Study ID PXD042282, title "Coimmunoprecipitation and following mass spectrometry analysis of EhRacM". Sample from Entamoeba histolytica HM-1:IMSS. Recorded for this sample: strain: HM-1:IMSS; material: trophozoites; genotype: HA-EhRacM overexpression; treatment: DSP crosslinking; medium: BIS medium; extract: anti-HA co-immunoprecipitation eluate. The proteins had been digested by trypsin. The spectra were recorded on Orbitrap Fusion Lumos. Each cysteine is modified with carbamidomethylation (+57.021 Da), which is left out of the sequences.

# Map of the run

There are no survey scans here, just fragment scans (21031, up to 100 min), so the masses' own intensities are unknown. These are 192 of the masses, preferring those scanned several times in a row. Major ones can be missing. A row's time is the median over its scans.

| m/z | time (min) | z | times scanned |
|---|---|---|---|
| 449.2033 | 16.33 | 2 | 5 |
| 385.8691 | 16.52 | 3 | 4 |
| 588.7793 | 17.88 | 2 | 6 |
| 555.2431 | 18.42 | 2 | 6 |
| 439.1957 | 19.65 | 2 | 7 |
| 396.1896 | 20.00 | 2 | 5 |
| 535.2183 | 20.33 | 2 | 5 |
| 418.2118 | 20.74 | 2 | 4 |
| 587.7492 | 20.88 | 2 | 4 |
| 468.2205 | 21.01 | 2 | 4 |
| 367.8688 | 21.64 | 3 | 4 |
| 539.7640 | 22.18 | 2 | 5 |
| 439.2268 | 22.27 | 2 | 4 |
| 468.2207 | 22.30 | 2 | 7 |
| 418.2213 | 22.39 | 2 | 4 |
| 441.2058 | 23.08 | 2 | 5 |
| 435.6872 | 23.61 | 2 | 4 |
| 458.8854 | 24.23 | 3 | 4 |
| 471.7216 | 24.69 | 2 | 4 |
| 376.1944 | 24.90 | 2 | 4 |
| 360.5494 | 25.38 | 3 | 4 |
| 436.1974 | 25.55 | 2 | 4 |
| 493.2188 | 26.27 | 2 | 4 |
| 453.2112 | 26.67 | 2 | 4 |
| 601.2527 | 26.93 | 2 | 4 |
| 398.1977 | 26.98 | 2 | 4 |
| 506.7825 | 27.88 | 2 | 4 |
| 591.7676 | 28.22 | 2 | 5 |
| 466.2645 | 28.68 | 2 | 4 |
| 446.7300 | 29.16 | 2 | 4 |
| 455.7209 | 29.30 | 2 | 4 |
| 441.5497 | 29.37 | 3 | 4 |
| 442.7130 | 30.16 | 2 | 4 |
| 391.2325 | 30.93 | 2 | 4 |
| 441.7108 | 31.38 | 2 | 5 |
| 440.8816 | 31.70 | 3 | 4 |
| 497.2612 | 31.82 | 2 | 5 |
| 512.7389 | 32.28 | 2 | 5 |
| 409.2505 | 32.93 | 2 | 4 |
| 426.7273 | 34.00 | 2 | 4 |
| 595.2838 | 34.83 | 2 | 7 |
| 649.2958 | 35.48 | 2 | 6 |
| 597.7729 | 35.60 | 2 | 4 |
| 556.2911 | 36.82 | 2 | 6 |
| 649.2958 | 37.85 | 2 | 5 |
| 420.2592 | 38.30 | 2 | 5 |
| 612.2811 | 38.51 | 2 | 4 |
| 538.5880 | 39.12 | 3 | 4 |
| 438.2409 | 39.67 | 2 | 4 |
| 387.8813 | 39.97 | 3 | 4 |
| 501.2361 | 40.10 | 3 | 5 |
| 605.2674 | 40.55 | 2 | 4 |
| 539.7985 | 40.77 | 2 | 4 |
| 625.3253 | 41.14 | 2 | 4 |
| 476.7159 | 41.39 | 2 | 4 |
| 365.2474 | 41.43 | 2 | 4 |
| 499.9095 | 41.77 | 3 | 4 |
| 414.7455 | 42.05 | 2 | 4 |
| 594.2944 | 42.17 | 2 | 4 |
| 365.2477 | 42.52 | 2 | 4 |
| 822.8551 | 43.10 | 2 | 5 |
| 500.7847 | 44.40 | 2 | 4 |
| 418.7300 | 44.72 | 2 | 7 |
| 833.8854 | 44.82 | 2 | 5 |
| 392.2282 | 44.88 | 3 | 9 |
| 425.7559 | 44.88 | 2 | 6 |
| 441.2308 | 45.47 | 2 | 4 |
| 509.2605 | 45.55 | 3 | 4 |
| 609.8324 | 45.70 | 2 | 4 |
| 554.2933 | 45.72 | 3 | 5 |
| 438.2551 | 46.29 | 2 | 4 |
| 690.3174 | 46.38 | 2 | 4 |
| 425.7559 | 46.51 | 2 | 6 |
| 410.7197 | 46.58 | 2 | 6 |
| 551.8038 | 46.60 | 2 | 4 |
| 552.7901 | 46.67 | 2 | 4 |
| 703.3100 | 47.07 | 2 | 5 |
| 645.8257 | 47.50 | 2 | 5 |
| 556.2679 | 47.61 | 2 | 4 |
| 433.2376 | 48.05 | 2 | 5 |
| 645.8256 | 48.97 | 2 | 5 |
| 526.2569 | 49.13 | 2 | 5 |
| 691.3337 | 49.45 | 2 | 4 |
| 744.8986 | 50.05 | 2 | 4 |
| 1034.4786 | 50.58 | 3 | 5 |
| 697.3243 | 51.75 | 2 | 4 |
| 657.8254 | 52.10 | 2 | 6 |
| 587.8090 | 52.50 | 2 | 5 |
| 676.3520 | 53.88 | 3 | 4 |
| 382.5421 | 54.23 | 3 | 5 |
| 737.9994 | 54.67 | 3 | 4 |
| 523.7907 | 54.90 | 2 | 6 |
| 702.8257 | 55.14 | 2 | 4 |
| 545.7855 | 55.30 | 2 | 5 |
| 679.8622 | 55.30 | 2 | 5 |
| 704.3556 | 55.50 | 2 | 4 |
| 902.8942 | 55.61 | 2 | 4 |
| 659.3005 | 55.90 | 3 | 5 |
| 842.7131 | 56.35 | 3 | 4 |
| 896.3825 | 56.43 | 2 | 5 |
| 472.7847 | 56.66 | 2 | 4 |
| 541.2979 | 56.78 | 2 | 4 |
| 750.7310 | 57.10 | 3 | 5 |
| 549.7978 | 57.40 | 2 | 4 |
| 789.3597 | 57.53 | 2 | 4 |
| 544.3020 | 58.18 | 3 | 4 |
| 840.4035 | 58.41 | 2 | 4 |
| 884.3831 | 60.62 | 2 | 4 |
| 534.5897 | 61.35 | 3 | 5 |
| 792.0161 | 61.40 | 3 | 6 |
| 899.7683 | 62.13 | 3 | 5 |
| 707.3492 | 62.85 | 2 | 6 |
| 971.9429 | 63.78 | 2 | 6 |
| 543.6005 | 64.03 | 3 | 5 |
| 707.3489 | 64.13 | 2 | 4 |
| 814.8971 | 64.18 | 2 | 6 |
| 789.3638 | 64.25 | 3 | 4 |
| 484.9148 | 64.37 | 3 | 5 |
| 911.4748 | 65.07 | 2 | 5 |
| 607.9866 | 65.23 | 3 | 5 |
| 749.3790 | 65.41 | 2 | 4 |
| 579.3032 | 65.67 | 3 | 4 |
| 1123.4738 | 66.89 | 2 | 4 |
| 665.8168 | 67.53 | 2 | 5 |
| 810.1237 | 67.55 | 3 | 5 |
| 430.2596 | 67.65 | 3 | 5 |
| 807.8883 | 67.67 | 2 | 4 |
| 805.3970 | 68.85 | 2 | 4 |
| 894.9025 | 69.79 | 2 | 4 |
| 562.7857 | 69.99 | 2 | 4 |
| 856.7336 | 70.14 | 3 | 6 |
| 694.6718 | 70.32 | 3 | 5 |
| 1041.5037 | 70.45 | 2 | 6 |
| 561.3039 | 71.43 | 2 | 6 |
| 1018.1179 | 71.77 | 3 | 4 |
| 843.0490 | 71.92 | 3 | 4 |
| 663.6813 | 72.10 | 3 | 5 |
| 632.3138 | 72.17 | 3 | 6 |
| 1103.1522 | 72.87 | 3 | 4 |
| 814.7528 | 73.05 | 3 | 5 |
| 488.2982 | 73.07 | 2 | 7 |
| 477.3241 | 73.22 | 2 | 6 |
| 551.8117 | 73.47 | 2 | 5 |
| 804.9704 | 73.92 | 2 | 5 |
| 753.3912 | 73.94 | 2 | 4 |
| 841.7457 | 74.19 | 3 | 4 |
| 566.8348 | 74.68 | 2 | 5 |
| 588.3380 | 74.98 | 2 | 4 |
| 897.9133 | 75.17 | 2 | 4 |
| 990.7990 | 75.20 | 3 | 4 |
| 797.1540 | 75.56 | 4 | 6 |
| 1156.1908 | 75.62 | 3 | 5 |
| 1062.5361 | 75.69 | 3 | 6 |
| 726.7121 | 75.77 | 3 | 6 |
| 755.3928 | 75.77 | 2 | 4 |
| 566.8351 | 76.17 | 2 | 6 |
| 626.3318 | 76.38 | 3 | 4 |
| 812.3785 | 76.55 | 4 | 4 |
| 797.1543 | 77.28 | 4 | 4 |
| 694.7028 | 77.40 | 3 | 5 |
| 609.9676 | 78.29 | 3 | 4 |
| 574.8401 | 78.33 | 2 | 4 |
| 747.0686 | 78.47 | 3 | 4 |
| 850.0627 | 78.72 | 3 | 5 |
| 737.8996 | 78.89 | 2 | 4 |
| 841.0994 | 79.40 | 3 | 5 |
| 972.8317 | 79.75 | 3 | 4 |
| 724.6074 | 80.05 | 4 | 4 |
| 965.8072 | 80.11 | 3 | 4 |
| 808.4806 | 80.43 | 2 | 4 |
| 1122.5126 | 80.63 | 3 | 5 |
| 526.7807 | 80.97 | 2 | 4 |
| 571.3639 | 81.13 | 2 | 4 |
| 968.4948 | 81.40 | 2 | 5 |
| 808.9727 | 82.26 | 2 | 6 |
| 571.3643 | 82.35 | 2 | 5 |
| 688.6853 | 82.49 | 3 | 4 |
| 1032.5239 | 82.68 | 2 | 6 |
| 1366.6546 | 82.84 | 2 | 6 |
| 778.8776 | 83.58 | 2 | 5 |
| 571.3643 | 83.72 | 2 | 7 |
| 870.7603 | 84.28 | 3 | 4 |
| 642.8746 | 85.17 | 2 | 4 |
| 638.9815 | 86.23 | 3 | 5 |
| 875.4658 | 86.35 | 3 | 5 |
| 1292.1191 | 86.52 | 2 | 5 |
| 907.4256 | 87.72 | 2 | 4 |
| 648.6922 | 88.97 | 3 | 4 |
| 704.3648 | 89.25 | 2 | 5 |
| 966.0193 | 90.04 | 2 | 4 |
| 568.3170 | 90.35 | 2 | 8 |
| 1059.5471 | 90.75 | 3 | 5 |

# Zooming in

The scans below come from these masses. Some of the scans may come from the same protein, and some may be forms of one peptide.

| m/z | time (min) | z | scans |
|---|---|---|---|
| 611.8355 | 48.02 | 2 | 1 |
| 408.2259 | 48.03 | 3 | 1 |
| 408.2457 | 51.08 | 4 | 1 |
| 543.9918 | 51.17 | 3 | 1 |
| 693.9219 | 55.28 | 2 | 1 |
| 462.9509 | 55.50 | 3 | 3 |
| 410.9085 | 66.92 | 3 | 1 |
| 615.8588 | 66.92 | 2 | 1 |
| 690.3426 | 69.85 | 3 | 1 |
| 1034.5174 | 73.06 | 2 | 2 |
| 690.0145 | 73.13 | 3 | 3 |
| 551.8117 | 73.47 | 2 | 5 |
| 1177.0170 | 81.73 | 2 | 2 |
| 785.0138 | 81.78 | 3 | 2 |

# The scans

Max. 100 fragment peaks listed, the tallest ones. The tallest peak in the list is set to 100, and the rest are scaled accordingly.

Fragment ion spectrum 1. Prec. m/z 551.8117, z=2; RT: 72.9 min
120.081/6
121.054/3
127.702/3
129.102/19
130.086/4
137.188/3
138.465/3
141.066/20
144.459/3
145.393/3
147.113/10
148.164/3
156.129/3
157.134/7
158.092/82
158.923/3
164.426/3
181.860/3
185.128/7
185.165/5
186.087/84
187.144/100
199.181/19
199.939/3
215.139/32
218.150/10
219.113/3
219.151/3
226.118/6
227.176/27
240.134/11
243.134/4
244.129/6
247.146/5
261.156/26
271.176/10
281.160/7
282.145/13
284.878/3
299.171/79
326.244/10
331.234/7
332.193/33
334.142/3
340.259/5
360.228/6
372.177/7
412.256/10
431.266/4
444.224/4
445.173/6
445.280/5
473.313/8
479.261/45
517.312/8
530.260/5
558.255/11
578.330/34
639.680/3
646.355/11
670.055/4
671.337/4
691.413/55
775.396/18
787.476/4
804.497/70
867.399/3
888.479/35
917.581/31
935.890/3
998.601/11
Best match: TLLEEWIAK (firm)
Fragment ions: y1-H2O = 129.102, y1-NH3 = 130.086, y1 = 147.113, a2 = 187.144, b2 = 215.139, y2 = 218.150, y3 = 331.234, int. LEE = 372.177, int. EEW = 445.173, y4 = 517.312, int. LEEW = 558.255, y5 = 646.355, y6 = 775.396, y7 = 888.479
Looks chimeric with: NAILLVFANK (2+, m/z 551.84): b2 = 186.087, y2 = 261.156, b3 = 299.171, y3 = 332.193, b4 = 412.256, y4 = 479.261, y5 = 578.330, y6 = 691.413, y7 = 804.497, y8 = 917.581

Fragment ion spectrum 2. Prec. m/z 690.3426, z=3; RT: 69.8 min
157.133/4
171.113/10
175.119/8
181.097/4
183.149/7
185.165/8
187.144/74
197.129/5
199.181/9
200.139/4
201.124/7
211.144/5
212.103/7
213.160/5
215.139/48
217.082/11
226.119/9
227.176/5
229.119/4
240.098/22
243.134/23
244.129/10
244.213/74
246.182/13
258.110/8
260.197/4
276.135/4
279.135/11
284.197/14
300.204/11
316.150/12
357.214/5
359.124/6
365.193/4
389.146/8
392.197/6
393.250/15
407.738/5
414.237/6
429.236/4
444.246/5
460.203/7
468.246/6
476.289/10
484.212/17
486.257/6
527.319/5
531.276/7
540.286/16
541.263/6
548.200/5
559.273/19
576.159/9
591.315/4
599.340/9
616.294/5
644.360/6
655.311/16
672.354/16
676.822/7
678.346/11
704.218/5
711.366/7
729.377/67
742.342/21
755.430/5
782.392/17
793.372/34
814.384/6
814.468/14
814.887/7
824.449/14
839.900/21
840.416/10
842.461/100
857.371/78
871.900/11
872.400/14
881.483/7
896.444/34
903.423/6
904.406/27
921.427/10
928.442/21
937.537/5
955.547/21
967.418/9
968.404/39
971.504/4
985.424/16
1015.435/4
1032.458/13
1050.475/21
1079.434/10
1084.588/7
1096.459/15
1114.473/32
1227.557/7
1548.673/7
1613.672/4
Best match: DKSEVLGLIEQN(deam)SDM(ox)FVK (firm)
Fragment ions: int. LG = 171.113, int. VL-CO = 185.165, y3++ = 197.129, int. LI-CO = 199.181, int. EV-CO = 201.124, int. VL = 213.160, int. IE-CO = 215.139, int. SE = 217.082, b2-H2O = 226.119, int. LI = 227.176, int. EV = 229.119, int. EQ-H2O = 240.098, int. IE = 243.134, b2 = 244.129, y2 = 246.182, int. EQ = 258.110, int. LGL = 284.197, int. SEV = 316.150, b7++ = 365.193, y3 = 393.250, int. SEVL = 429.236, int. KSEV = 444.246, b4 = 460.203, y4-CH4SO = 476.289, y8-H2O++ = 484.212, a5 = 531.276, y4 = 540.286, b5-H2O = 541.263, b5 = 559.273, y5-CH4SO = 591.315, a6 = 644.360, y5 = 655.311, b6 = 672.354, y6-CH4SO = 678.346, b7-H2O = 711.366, b7 = 729.377, y6 = 742.342, y7-CH4SO = 793.372, a8 = 814.468, b8-H2O = 824.449, b8 = 842.461, y7 = 857.371, b16-H2O++ = 903.423, y8-CH4SO = 921.427, b9-H2O = 937.537, b9 = 955.547, y8-H2O = 967.418, y8-NH3 = 968.404, y8 = 985.424, y9-CH4SO = 1050.475, b10 = 1084.588, y9-H2O = 1096.459, y9 = 1114.473, y10 = 1227.557

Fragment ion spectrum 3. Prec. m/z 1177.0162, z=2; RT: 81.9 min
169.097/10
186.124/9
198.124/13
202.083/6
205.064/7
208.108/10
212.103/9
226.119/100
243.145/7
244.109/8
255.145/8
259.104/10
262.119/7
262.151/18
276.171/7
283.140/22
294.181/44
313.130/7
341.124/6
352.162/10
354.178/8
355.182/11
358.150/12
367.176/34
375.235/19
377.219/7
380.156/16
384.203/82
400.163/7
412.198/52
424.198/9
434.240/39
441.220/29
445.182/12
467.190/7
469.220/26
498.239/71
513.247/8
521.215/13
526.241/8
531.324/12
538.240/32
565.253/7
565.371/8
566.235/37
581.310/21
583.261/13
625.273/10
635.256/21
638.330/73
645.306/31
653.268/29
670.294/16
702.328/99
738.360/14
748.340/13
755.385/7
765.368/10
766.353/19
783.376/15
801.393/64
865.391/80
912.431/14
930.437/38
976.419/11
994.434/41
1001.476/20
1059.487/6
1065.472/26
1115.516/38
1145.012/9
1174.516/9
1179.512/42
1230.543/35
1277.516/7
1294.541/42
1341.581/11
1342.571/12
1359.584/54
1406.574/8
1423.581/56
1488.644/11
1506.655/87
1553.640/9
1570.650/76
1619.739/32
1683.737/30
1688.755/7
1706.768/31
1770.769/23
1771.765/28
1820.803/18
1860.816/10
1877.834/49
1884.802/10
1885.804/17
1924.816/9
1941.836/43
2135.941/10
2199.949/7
Best match: GPAWGNSLFEDNAEYGFGM(ox)FK (firm)
Fragment ions: int. PA = 169.097, a3 = 198.124, int. NS = 202.083, int. GM(ox) = 205.064, b3-H2O = 208.108, b3 = 226.119, int. WG = 244.109, int. GNS = 259.104, int. GFG = 262.119, y2-H2O = 276.171, y2 = 294.181, int. WGN = 358.150, y3-CH4SO = 377.219, a4 = 384.203, b4 = 412.198, y4-CH4SO = 434.240, y3 = 441.220, int. WGNS = 445.182, b5 = 469.220, y4 = 498.239, int. PAWGN = 526.241, b6-H2O = 565.253, b6-NH3 = 566.235, y5-CH4SO = 581.310, b6 = 583.261, y6-CH4SO = 638.330, y5 = 645.306, b7-NH3 = 653.268, b7 = 670.294, y6 = 702.328, a8 = 755.385, b8-H2O = 765.368, b8-NH3 = 766.353, b8 = 783.376, y7-CH4SO = 801.393, y7 = 865.391, b9-H2O = 912.431, y8-CH4SO = 930.437, y8-H2O = 976.419, y8 = 994.434, y9-CH4SO = 1001.476, b10 = 1059.487, y9 = 1065.472, y10-CH4SO = 1115.516, p-CH4SO++ = 1145.012, b11 = 1174.516, y10 = 1179.512, y11-CH4SO = 1230.543, y11-NH3 = 1277.516, y11 = 1294.541, b13-H2O = 1341.581, b13-NH3 = 1342.571, y12-CH4SO = 1359.584, y12 = 1423.581, b14 = 1488.644, y13-CH4SO = 1506.655, y13 = 1570.650, y14-CH4SO = 1619.739, y14 = 1683.737, y15-CH4SO = 1706.768, y15 = 1770.769, y15 isotope = 1771.765, y16-CH4SO = 1820.803, y17-CH4SO = 1877.834, y16 = 1884.802, y16 isotope = 1885.804, y17-NH3 = 1924.816, y17 = 1941.836

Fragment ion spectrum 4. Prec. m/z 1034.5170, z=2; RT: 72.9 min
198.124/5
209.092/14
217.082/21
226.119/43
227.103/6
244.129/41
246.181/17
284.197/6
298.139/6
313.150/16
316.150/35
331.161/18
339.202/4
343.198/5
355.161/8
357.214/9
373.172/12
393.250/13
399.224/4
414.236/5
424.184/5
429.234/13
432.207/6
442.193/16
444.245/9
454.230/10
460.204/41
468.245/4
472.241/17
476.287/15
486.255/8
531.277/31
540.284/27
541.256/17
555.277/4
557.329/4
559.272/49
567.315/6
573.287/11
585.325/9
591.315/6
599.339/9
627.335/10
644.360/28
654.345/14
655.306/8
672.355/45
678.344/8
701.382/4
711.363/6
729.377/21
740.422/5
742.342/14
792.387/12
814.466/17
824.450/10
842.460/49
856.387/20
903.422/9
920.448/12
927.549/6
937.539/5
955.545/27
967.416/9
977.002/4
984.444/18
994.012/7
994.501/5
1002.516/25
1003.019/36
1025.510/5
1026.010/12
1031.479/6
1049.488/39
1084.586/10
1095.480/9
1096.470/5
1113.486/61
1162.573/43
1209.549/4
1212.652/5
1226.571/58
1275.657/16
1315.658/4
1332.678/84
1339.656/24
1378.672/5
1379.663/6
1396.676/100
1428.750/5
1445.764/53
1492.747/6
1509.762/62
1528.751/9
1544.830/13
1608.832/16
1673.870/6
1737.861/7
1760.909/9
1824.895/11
Against scan 2, this peptide measures about 0.99 Da lighter. Recurring here: scan 2's b8, b9, b10, y2, y3, y4, y5 and y6. Moved by the same mass: scan 2's y7 to 856.387, y8 to 984.444, y9 to 1113.486, y10 to 1226.571.
Best match: DKSEVLGLIEQNSDM(ox)FVK (firm)
Fragment ions: int. SE = 217.082, b2-H2O = 226.119, b2-NH3 = 227.103, b2 = 244.129, y2 = 246.181, int. LGL = 284.197, int. SEV-H2O = 298.139, b3-H2O = 313.150, int. SEV = 316.150, b3 = 331.161, y3 = 393.250, int. EVLG = 399.224, int. SEVL = 429.234, a4 = 432.207, b4-H2O = 442.193, int. KSEV = 444.245, b4 = 460.204, y4-CH4SO = 476.287, a5 = 531.277, y4 = 540.284, b5-H2O = 541.256, b5 = 559.272, y5-CH4SO = 591.315, a6 = 644.360, b6-H2O = 654.345, y5 = 655.306, b6 = 672.355, y6-CH4SO = 678.344, a7 = 701.382, b7-H2O = 711.363, b7 = 729.377, y6 = 742.342, y7-CH4SO = 792.387, a8 = 814.466, b8-H2O = 824.450, b8 = 842.460, y7 = 856.387, b16-NH3++ = 903.422, y8-CH4SO = 920.448, a9 = 927.549, b9-H2O = 937.539, b9 = 955.545, y8-NH3 = 967.416, y17++ = 977.002, y8 = 984.444, p-CH4SO++ = 1002.516, p-CH4SO++ isotope = 1003.019, p-H2O++ = 1025.510, p-NH3++ = 1026.010, y9-CH4SO = 1049.488, b10 = 1084.586, y9-H2O = 1095.480, y9-NH3 = 1096.470, y9 = 1113.486, y10-CH4SO = 1162.573, y10-NH3 = 1209.549, b11 = 1212.652, y10 = 1226.571, y11-CH4SO = 1275.657, y12-CH4SO = 1332.678, y11 = 1339.656, y12-H2O = 1378.672, y12 = 1396.676, y13-CH4SO = 1445.764, y13-NH3 = 1492.747, y13 = 1509.762, b14 = 1528.751, y14-CH4SO = 1544.830, y14 = 1608.832, y15-CH4SO = 1673.870, y15 = 1737.861, y16-CH4SO = 1760.909, y16 = 1824.895

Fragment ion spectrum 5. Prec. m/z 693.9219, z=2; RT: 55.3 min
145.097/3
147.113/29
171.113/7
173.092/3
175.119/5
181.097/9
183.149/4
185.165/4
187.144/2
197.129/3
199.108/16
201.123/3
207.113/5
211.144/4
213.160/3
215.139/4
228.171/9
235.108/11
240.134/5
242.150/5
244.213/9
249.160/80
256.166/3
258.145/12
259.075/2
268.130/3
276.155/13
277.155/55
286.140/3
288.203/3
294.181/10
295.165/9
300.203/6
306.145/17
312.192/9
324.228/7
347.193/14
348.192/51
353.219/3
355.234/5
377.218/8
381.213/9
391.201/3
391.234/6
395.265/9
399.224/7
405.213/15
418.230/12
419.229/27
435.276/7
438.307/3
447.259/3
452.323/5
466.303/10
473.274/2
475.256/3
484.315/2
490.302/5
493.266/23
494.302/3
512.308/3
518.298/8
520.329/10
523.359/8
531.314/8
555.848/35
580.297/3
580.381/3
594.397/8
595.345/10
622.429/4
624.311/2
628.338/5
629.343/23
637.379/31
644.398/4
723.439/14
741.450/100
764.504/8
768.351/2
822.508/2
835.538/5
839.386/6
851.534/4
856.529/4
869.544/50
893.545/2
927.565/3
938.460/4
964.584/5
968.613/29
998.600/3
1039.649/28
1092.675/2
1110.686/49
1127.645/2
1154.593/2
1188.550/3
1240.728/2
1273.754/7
Best match: IYAAVKPLLAAEK (firm)
Fragment ions: y1 = 147.113, int. AV = 171.113, int. PL-CO = 183.149, int. YA-CO = 207.113, int. PL = 211.144, int. VK = 228.171, int. YA = 235.108, int. AAV = 242.150, a2 = 249.160, int. LAA = 256.166, y2-H2O = 258.145, y2 = 276.155, b2 = 277.155, int. YAA = 306.145, int. PLL = 324.228, y3 = 347.193, b3 = 348.192, a4 = 391.234, int. PLLA = 395.265, int. YAAV = 405.213, y4 = 418.230, b4 = 419.229, y8++ = 435.276, int. VKPL = 438.307, int. KPLL = 452.323, int. PLLAA = 466.303, a5 = 490.302, b5 = 518.298, y10++ = 520.329, y5 = 531.314, y11++ = 555.848, int. PLLAAE = 595.345, y12++ = 637.379, y6 = 644.398, y7-H2O = 723.439, y7 = 741.450, y8-H2O = 851.534, b8 = 856.529, y8 = 869.544, y9 = 968.613, y10 = 1039.649, y11-H2O = 1092.675, y11 = 1110.686, b12 = 1240.728, y12 = 1273.754

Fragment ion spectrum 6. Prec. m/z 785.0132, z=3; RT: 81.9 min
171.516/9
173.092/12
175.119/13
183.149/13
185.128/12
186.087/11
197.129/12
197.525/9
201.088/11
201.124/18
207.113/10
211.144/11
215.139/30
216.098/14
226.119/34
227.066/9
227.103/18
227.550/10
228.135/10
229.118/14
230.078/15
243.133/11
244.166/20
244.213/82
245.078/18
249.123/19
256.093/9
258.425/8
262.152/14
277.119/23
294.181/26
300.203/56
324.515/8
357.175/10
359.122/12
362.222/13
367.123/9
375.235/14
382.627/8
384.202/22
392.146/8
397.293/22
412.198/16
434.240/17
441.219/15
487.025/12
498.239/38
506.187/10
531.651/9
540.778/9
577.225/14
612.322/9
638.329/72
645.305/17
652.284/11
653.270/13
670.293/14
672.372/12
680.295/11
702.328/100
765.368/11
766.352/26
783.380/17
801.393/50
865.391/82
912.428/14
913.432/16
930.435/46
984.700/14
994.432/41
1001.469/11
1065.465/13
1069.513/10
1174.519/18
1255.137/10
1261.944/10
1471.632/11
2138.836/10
Same neutral mass as scan 3, in a different charge state and at about the same time. The peaks in common include scan 3's y2, y3, y4, y5, y6, y7, y8 and y9.
Best match: GPAWGNSLFEDNAEYGFGM(ox)FK (firm)
Fragment ions: b3 = 226.119, y2 = 294.181, int. EDN = 359.122, a4 = 384.202, int. FED = 392.146, b4 = 412.198, y4-CH4SO = 434.240, y3 = 441.219, y4 = 498.239, int. FEDN = 506.187, y6-CH4SO = 638.329, y5 = 645.305, b7-H2O = 652.284, b7-NH3 = 653.270, b7 = 670.293, y6 = 702.328, b8-H2O = 765.368, b8-NH3 = 766.352, b8 = 783.380, y7-CH4SO = 801.393, y7 = 865.391, b9-H2O = 912.428, b9-NH3 = 913.432, b9 = 930.435, y8 = 994.432, y9-CH4SO = 1001.469, y9 = 1065.465, b11 = 1174.519, b14-NH3 = 1471.632

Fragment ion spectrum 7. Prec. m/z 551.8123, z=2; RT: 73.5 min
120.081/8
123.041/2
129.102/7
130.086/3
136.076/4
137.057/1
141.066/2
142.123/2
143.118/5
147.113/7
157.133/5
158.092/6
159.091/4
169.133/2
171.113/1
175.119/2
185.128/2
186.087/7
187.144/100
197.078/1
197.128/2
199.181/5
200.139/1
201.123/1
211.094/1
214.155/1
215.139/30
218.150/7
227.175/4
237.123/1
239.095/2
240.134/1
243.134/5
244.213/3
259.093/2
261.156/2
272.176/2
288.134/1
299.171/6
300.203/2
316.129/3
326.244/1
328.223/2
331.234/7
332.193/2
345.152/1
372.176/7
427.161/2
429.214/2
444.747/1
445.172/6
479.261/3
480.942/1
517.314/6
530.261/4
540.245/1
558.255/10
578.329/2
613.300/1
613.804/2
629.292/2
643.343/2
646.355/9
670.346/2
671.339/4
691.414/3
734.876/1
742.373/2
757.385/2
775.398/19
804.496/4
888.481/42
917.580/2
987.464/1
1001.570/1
Same precursor as scan 1. Shared peaks include that scan's b2, y1, y2, y3, y4, y5, y6 and y7.
Best match: TLLEEWIAK (firm)
Fragment ions: y1-H2O = 129.102, y1-NH3 = 130.086, y1 = 147.113, int. IA-CO = 157.133, W immonium = 159.091, int. IA = 185.128, a2 = 187.144, b2-H2O = 197.128, int. LL-CO = 199.181, y2-H2O = 200.139, y2-NH3 = 201.123, b2 = 215.139, y2 = 218.150, int. LL = 227.175, int. LE = 243.134, int. EE = 259.093, int. EW-CO = 288.134, int. EW = 316.129, b3 = 328.223, y3 = 331.234, int. LEE = 372.176, int. EEW-H2O = 427.161, int. EWI = 429.214, y7++ = 444.747, int. EEW = 445.172, y4 = 517.314, int. LEEW = 558.255, y5 = 646.355, y6-H2O = 757.385, y6 = 775.398, y7 = 888.481, y8 = 1001.570

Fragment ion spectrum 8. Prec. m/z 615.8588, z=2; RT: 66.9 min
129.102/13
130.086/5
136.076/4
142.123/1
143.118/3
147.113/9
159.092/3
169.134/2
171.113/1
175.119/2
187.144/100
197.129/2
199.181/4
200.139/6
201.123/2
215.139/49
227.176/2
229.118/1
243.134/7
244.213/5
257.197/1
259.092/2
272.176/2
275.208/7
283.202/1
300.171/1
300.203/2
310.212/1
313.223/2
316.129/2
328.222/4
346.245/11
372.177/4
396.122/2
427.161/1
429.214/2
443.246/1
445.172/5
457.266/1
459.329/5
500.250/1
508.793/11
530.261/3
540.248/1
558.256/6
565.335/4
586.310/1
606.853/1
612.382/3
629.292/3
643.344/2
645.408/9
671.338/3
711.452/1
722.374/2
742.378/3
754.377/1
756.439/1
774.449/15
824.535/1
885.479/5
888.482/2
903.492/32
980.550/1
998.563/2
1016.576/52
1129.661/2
Relative to scan 7, the neutral mass is about 128.09 Da heavier. Recurring here: that scan's b2, b3 and y1. Shifted by that mass: that scan's y2 to 346.245 (y3 here), y3 to 459.329 (y4 here), y4 to 645.408 (y5 here), y5 to 774.449 (y6 here), y6 to 903.492 (y7 here).
Best match: TLLEEWIAKK (firm)
Fragment ions: y1-H2O = 129.102, y1-NH3 = 130.086, y1 = 147.113, W immonium = 159.092, a2 = 187.144, b2-H2O = 197.129, int. LL-CO = 199.181, int. AK = 200.139, b2 = 215.139, int. LL = 227.176, int. LE = 243.134, y2-H2O = 257.197, int. EE = 259.092, int. WI-CO = 272.176, y2 = 275.208, int. WI = 300.171, b3-H2O = 310.212, int. IAK = 313.223, int. EW = 316.129, b3 = 328.222, y3 = 346.245, int. LEE = 372.177, int. EEW-H2O = 427.161, int. EWI = 429.214, y7-H2O++ = 443.246, int. EEW = 445.172, b4 = 457.266, y4 = 459.329, int. EWIA = 500.250, y8++ = 508.793, int. LEEW = 558.256, y9++ = 565.335, b5 = 586.310, p-H2O++ = 606.853, y5 = 645.408, b6-H2O = 754.377, y6-H2O = 756.439, y6 = 774.449, b7 = 885.479, y7 = 903.492, y8-H2O = 998.563, y8 = 1016.576, y9 = 1129.661

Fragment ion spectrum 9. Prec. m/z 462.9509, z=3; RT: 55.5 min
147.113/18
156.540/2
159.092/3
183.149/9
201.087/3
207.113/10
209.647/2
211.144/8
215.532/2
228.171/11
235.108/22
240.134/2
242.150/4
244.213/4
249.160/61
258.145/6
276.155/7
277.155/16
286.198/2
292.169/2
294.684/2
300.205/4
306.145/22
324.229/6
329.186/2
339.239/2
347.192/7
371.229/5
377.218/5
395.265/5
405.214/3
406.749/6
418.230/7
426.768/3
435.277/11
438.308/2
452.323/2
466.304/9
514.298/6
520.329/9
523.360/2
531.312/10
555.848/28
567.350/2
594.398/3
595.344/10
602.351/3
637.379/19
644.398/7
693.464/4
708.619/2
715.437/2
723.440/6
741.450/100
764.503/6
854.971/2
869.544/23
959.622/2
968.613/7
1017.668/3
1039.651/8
Same neutral mass as scan 5, in a different charge state and at about the same time. Shared peaks include that scan's y7, y8, y8++, y9, y10, y10++, y11++ and y12++.
Best match: IYAAVKPLLAAEK (firm)
Fragment ions: y1 = 147.113, int. PL-CO = 183.149, int. AE = 201.087, int. YA-CO = 207.113, int. PL = 211.144, int. VK = 228.171, int. YA = 235.108, int. AAV = 242.150, a2 = 249.160, y2-H2O = 258.145, y2 = 276.155, b2 = 277.155, int. YAA = 306.145, int. PLL = 324.229, y3-H2O = 329.186, int. KPL = 339.239, y3 = 347.192, y7++ = 371.229, int. PLLA = 395.265, int. YAAV = 405.214, y4 = 418.230, y8++ = 435.277, int. VKPL = 438.308, int. KPLL = 452.323, int. PLLAA = 466.304, y10++ = 520.329, y5 = 531.312, y11++ = 555.848, int. PLLAAE = 595.344, y12++ = 637.379, y6 = 644.398, y7-H2O = 723.440, y7 = 741.450, y8 = 869.544, y9 = 968.613, y10 = 1039.651

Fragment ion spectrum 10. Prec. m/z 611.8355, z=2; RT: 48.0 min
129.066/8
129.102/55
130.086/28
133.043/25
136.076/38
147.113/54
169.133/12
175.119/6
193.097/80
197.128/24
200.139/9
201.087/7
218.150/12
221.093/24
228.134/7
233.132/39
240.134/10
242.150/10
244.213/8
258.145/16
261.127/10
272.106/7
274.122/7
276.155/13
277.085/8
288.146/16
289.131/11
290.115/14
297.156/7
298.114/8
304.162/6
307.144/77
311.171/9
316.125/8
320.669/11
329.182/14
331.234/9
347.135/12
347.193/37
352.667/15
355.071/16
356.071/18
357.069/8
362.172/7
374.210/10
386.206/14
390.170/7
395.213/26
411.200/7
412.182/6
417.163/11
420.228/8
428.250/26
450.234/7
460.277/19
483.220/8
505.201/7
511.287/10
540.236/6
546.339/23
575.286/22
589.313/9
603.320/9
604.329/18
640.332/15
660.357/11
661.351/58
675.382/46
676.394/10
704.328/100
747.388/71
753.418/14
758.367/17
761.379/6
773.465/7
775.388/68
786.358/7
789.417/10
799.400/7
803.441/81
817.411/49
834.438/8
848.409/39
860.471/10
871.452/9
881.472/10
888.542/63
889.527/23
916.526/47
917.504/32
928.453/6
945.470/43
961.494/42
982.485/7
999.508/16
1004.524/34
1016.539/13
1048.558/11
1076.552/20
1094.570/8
Best match: RLYLEQICK (firm)
Fragment ions: y1-H2O = 129.102, y1-NH3 = 130.086, C(cam) immonium = 133.043, Y immonium = 136.076, y1 = 147.113, y2-H2O = 289.131, y2-NH3 = 290.115, y2 = 307.144, y3 = 420.228, b4 = 546.339, p-NH3++ = 603.320, b5 = 675.382, b6 = 803.441, b7 = 916.526, y8-H2O = 1048.558, b8 = 1076.552
Looks chimeric with: M(ox)ILSNTLEER (2+, m/z 611.31): y1 = 175.119, b2 = 261.127, y2 = 304.162, b3 = 374.210, b5 = 575.286, y6 = 761.379, b7 = 789.417, y7 = 848.409, y8 = 961.494

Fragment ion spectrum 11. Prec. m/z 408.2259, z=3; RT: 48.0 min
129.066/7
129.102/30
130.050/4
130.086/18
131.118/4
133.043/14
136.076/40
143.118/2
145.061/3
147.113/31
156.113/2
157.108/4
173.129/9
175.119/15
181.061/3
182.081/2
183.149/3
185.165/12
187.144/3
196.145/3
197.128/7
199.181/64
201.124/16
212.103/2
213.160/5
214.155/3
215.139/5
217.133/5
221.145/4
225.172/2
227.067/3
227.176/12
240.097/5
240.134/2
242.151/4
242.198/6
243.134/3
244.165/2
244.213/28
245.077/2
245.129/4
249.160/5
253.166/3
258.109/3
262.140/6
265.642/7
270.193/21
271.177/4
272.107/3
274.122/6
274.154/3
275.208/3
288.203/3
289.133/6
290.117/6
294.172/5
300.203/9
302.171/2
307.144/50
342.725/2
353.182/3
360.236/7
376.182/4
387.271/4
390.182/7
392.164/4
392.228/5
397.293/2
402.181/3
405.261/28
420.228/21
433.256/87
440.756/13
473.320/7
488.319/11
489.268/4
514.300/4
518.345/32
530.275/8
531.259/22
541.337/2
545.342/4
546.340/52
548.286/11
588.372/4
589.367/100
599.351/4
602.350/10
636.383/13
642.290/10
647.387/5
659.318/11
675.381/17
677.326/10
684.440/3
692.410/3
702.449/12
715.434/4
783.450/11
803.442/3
Same neutral mass as scan 10, at another charge and at about the same time. The peaks in common include scan 10's b4, b5, b6, y1, y2 and y3.
Best match: RLYLEQICK (firm)
Fragment ions: y1-H2O = 129.102, y1-NH3 = 130.086, C(cam) immonium = 133.043, Y immonium = 136.076, y1 = 147.113, int. QI-CO = 214.155, int. LE-CO = 215.139, b3++ = 217.133, int. EQ-H2O = 240.097, int. QI = 242.151, a2 = 242.198, int. LE = 243.134, b2-NH3 = 253.166, int. EQ = 258.109, b2 = 270.193, int. IC = 274.122, y2-H2O = 289.133, y2-NH3 = 290.117, y2 = 307.144, int. QIC = 402.181, a3 = 405.261, y3 = 420.228, b3 = 433.256, a4 = 518.345, y4-H2O = 530.275, y4-NH3 = 531.259, b4 = 546.340, y4 = 548.286, a5 = 647.387, y5-H2O = 659.318, b5 = 675.381, y5 = 677.326, b6 = 803.442
Looks chimeric with: EDTPFYIGKR (3+, m/z 409.21): y1 = 175.119, b2 = 245.077, y3 = 360.236, y4 = 473.320, y5 = 636.383, y6 = 783.450

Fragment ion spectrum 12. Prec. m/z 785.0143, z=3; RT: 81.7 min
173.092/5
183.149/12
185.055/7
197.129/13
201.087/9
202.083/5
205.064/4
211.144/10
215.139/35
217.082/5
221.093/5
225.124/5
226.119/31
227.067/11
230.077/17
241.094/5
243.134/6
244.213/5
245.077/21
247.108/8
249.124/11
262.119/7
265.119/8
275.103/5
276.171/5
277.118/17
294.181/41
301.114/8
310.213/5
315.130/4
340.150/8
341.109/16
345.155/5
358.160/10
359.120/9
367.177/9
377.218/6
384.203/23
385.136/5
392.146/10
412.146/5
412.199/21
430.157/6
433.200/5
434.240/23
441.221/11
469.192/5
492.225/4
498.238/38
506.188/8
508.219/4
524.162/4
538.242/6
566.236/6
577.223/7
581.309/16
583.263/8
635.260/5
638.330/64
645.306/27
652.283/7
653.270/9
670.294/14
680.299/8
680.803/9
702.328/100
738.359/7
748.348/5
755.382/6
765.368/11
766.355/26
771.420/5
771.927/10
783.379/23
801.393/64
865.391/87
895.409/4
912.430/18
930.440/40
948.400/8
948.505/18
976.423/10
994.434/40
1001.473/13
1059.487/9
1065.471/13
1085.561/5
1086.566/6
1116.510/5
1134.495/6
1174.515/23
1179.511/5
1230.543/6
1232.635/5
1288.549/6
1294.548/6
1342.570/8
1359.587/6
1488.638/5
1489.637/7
Same neutral mass as scan 3, in a different charge state and at about the same time. The peaks in common include scan 3's y4, y5, y6, y7, y8, y9, y10 and y11.
Best match: GPAWGNSLFEDNAEYGFGM(ox)FK (firm)
Fragment ions: int. AE-CO = 173.092, int. AE = 201.087, int. NS = 202.083, int. GM(ox) = 205.064, int. ED-CO = 217.082, int. YG = 221.093, b3 = 226.119, int. ED-H2O = 227.067, int. DN = 230.077, int. ED = 245.077, int. FE-CO = 249.124, int. GFG = 262.119, y2-H2O = 276.171, int. FE = 277.118, y2 = 294.181, int. DNA = 301.114, int. NAE = 315.130, int. EDN-H2O = 341.109, int. EDN = 359.120, y3-CH4SO = 377.218, a4 = 384.203, int. FED = 392.146, b4 = 412.199, int. EDNA = 430.157, y7++ = 433.200, y4-CH4SO = 434.240, y3 = 441.221, y4 = 498.238, int. FEDN = 506.188, b6-NH3 = 566.236, y5-CH4SO = 581.309, b6 = 583.263, y6-CH4SO = 638.330, y5 = 645.306, b7-H2O = 652.283, b7-NH3 = 653.270, b7 = 670.294, y6 = 702.328, a8 = 755.382, b8-H2O = 765.368, b8-NH3 = 766.355, b8 = 783.379, y7-CH4SO = 801.393, y7 = 865.391, b9-H2O = 912.430, b9 = 930.440, y8-H2O = 976.423, y8 = 994.434, y9-CH4SO = 1001.473, b10 = 1059.487, y9 = 1065.471, b11 = 1174.515, y10 = 1179.511, y11-CH4SO = 1230.543, b12 = 1288.549, y11 = 1294.548, b13-NH3 = 1342.570, b13 = 1359.587, b14 = 1488.638, b14 isotope = 1489.637
Looks chimeric with: EIDEILKENDEYTPLVFHPIEVTDFK (4+, m/z 784.15): b2 = 243.134, b3 = 358.160, y8 = 948.505, y9 = 1085.561, y10 = 1232.635

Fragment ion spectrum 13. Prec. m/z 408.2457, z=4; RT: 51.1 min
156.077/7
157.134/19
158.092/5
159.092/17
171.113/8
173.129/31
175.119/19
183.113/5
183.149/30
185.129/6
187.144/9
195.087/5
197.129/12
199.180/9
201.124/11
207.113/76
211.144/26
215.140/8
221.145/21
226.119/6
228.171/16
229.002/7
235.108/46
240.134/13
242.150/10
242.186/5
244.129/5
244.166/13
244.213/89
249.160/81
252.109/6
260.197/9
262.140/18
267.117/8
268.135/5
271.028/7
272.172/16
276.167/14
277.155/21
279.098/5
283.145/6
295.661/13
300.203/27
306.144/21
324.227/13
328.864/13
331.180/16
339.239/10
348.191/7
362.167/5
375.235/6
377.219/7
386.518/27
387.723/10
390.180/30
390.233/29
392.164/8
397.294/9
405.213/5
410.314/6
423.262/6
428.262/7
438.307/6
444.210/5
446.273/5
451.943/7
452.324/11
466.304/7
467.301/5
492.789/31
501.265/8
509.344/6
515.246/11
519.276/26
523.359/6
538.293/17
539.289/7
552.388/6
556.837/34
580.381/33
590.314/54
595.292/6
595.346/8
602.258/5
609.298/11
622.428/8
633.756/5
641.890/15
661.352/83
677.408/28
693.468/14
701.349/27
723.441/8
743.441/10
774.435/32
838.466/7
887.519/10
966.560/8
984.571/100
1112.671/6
Relative to scan 9, the neutral mass is about 243.12 Da heavier. The peaks in common include that scan's b2. Shifted by that mass: scan 9's y1 to 390.233 (y3 here), y2 to 519.276 (y4 here), y3 to 590.314 (y5 here), y4 to 661.352 (y6 here), y5 to 774.435 (y7 here).
Best match: IYAAVKPLLAAEKDK (firm)
Fragment ions: int. AAV = 242.150, y2-H2O = 244.129, a2 = 249.160, y2 = 262.140, b2 = 277.155, y5++ = 295.661, int. YAA = 306.144, int. PLL = 324.227, y9+++ = 328.864, y6++ = 331.180, int. KPL = 339.239, b3 = 348.191, y7++ = 387.723, y3 = 390.233, int. YAAV = 405.213, y12+++ = 428.262, int. VKPL = 438.307, int. AEKD = 444.210, y13+++ = 451.943, int. KPLL = 452.324, int. PLLAA = 466.304, y9++ = 492.789, y4-H2O = 501.265, y4 = 519.276, y10++ = 556.837, y5 = 590.314, int. PLLAAE = 595.346, y12++ = 641.890, y6 = 661.352, y13++ = 677.408, b7 = 743.441, y7 = 774.435, y8 = 887.519, y9-H2O = 966.560, y9 = 984.571, y10 = 1112.671

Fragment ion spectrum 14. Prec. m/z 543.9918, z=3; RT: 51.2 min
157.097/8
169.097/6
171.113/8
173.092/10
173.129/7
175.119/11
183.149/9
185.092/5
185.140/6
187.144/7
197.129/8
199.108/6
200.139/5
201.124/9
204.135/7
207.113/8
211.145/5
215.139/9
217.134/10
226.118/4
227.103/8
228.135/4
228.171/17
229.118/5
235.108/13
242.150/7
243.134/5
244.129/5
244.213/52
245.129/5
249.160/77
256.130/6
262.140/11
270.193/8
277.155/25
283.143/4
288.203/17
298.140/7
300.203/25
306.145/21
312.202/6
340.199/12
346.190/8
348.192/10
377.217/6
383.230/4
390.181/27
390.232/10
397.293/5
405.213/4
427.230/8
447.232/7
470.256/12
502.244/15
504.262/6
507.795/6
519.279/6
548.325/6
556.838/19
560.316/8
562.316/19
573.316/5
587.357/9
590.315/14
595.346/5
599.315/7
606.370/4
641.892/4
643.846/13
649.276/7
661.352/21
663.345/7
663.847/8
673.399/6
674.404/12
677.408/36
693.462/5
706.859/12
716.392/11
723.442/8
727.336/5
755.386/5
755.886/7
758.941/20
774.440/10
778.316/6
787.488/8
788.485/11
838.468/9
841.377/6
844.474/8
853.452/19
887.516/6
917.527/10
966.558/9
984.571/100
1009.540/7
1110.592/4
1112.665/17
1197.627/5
Same neutral mass as scan 13, in a different charge state and at about the same time. Shared peaks include that scan's y6, y7, y8, y9, y10, y10++, y12++ and y13++.
Best match: IYAAVKPLLAAEKDK (firm)
Fragment ions: int. AAV = 242.150, y2-H2O = 244.129, a2 = 249.160, y2 = 262.140, b2 = 277.155, int. YAA = 306.145, b3 = 348.192, y3 = 390.232, int. YAAV = 405.213, y4 = 519.279, y10-NH3++ = 548.325, y10++ = 556.838, y5 = 590.315, int. PLLAAE = 595.346, y11++ = 606.370, y12++ = 641.892, y6 = 661.352, y13++ = 677.408, y14++ = 758.941, y7 = 774.440, y8 = 887.516, y9-H2O = 966.558, y9 = 984.571, y10 = 1112.665

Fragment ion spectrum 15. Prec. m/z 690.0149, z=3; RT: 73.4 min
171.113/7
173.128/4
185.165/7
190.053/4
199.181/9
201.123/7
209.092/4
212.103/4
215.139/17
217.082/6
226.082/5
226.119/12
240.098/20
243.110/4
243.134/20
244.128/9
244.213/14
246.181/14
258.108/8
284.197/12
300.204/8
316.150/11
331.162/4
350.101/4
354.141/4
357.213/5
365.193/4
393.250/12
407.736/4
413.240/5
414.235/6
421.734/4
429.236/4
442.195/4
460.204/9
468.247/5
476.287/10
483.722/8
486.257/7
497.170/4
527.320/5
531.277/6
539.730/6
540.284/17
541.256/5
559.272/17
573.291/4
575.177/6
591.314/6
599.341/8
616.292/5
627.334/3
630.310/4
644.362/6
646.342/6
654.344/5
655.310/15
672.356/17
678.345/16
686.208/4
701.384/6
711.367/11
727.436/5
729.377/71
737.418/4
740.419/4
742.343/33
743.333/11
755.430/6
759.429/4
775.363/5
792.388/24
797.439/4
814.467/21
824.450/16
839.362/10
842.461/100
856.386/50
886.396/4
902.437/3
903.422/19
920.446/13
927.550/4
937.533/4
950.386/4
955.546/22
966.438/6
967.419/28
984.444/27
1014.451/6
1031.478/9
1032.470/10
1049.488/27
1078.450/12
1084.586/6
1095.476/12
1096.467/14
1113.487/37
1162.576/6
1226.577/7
Same neutral mass as scan 4, at another charge and at about the same time. The peaks in common include that scan's y3, y4, y5, y6, y7, y8, y9 and y10.
Best match: DKSEVLGLIEQNSDM(ox)FVK (firm)
Fragment ions: int. LG = 171.113, int. IE-CO = 215.139, int. SE = 217.082, b2-H2O = 226.119, int. EQ-H2O = 240.098, int. QN = 243.110, int. IE = 243.134, b2 = 244.128, y2 = 246.181, int. EQ = 258.108, int. LGL = 284.197, int. SEV = 316.150, b3 = 331.162, int. SDM(ox) = 350.101, b7++ = 365.193, y3 = 393.250, int. GLIE = 413.240, b8++ = 421.734, int. SEVL = 429.236, b4-H2O = 442.195, b4 = 460.204, y4-CH4SO = 476.287, y8-H2O++ = 483.722, int. SDM(ox)F = 497.170, a5 = 531.277, y4 = 540.284, b5-H2O = 541.256, b5 = 559.272, y5-CH4SO = 591.314, a6 = 644.362, b6-H2O = 654.344, y5 = 655.310, b6 = 672.356, y6-CH4SO = 678.345, a7 = 701.384, b7-H2O = 711.367, b7 = 729.377, y6 = 742.343, y7-CH4SO = 792.388, a8 = 814.467, b8-H2O = 824.450, y7-NH3 = 839.362, b8 = 842.461, y7 = 856.386, b16-NH3++ = 903.422, y8-CH4SO = 920.446, a9 = 927.550, b9-H2O = 937.533, b9 = 955.546, y8-H2O = 966.438, y8-NH3 = 967.419, y8 = 984.444, y9-CH4SO = 1049.488, b10 = 1084.586, y9-H2O = 1095.476, y9-NH3 = 1096.467, y9 = 1113.487, y10-CH4SO = 1162.576, y10 = 1226.577

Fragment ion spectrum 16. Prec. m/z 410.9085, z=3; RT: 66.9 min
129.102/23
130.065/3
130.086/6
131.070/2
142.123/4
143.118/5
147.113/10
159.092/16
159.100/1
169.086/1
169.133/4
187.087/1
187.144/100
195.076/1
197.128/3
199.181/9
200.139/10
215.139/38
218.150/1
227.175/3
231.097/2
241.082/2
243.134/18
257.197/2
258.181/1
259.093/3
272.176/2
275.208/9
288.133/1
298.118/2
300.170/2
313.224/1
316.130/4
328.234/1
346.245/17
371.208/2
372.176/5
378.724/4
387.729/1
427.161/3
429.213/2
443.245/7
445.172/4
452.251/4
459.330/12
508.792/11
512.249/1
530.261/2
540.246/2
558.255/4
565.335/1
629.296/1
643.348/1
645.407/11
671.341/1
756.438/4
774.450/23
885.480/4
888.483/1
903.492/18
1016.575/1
Same neutral mass as scan 8, at another charge and at about the same time. The peaks in common include scan 8's y3, y4, y5, y6, y7, y8, y8++ and y9++.
Best match: TLLEEWIAKK (firm)
Fragment ions: y1-H2O = 129.102, y1-NH3 = 130.086, y1 = 147.113, W immonium = 159.092, a2 = 187.144, b2-H2O = 197.128, int. LL-CO = 199.181, int. AK = 200.139, b2 = 215.139, int. LL = 227.175, int. EE-CO = 231.097, int. EE-H2O = 241.082, int. LE = 243.134, y2-H2O = 257.197, y2-NH3 = 258.181, int. EE = 259.093, int. WI-CO = 272.176, y2 = 275.208, int. EW-CO = 288.133, int. EW-H2O = 298.118, int. WI = 300.170, int. IAK = 313.224, int. EW = 316.130, y3-H2O = 328.234, y3 = 346.245, int. WIA = 371.208, int. LEE = 372.176, y6-H2O++ = 378.724, y6++ = 387.729, int. EEW-H2O = 427.161, int. EWI = 429.213, y7-H2O++ = 443.245, int. EEW = 445.172, y7++ = 452.251, y4 = 459.330, y8++ = 508.792, int. LEEW = 558.255, y9++ = 565.335, y5 = 645.407, y6-H2O = 756.438, y6 = 774.450, b7 = 885.480, y7 = 903.492, y8 = 1016.575

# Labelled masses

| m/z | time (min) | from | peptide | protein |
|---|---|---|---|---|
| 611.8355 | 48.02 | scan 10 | RLYLEQICK | pyruvate dehydrogenase (NADP(+)) (C4LTX6) |
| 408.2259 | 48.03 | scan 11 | RLYLEQICK | pyruvate dehydrogenase (NADP(+)) (C4LTX6) |
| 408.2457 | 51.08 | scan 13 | IYAAVKPLLAAEKDK | pyruvate dehydrogenase (NADP(+)) (C4LTX6) |
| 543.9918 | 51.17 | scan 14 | IYAAVKPLLAAEKDK | pyruvate dehydrogenase (NADP(+)) (C4LTX6) |
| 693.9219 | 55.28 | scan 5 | IYAAVKPLLAAEK | pyruvate dehydrogenase (NADP(+)) (C4LTX6) |
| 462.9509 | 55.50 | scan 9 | IYAAVKPLLAAEK | pyruvate dehydrogenase (NADP(+)) (C4LTX6) |
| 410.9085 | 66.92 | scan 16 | TLLEEWIAKK | pyruvate dehydrogenase (NADP(+)) (C4LTX6) |
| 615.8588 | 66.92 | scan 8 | TLLEEWIAKK | pyruvate dehydrogenase (NADP(+)) (C4LTX6) |
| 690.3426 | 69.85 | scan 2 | DKSEVLGLIEQN(deam)SDM(ox)FVK | pyruvate dehydrogenase (NADP(+)) (C4LTX6) |
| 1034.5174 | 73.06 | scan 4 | DKSEVLGLIEQNSDM(ox)FVK | pyruvate dehydrogenase (NADP(+)) (C4LTX6) |
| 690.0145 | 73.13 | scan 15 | DKSEVLGLIEQNSDM(ox)FVK | pyruvate dehydrogenase (NADP(+)) (C4LTX6) |
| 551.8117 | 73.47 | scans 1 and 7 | TLLEEWIAK | pyruvate dehydrogenase (NADP(+)) (C4LTX6) |
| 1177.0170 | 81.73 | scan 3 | GPAWGNSLFEDNAEYGFGM(ox)FK | pyruvate dehydrogenase (NADP(+)) (C4LTX6) |
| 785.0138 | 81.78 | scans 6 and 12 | GPAWGNSLFEDNAEYGFGM(ox)FK | pyruvate dehydrogenase (NADP(+)) (C4LTX6) |

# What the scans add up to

- Scans 1, 2, 3, 4, 5, 6, 7, 8, 9, 10, 11, 12, 13, 14, 15 and 16: 7 peptides of pyruvate dehydrogenase (NADP(+)) (EHI_051060, C4LTX6). These scans cover residues 852-872, 878-886, 900-909 and 918-948 of its 1162 residues.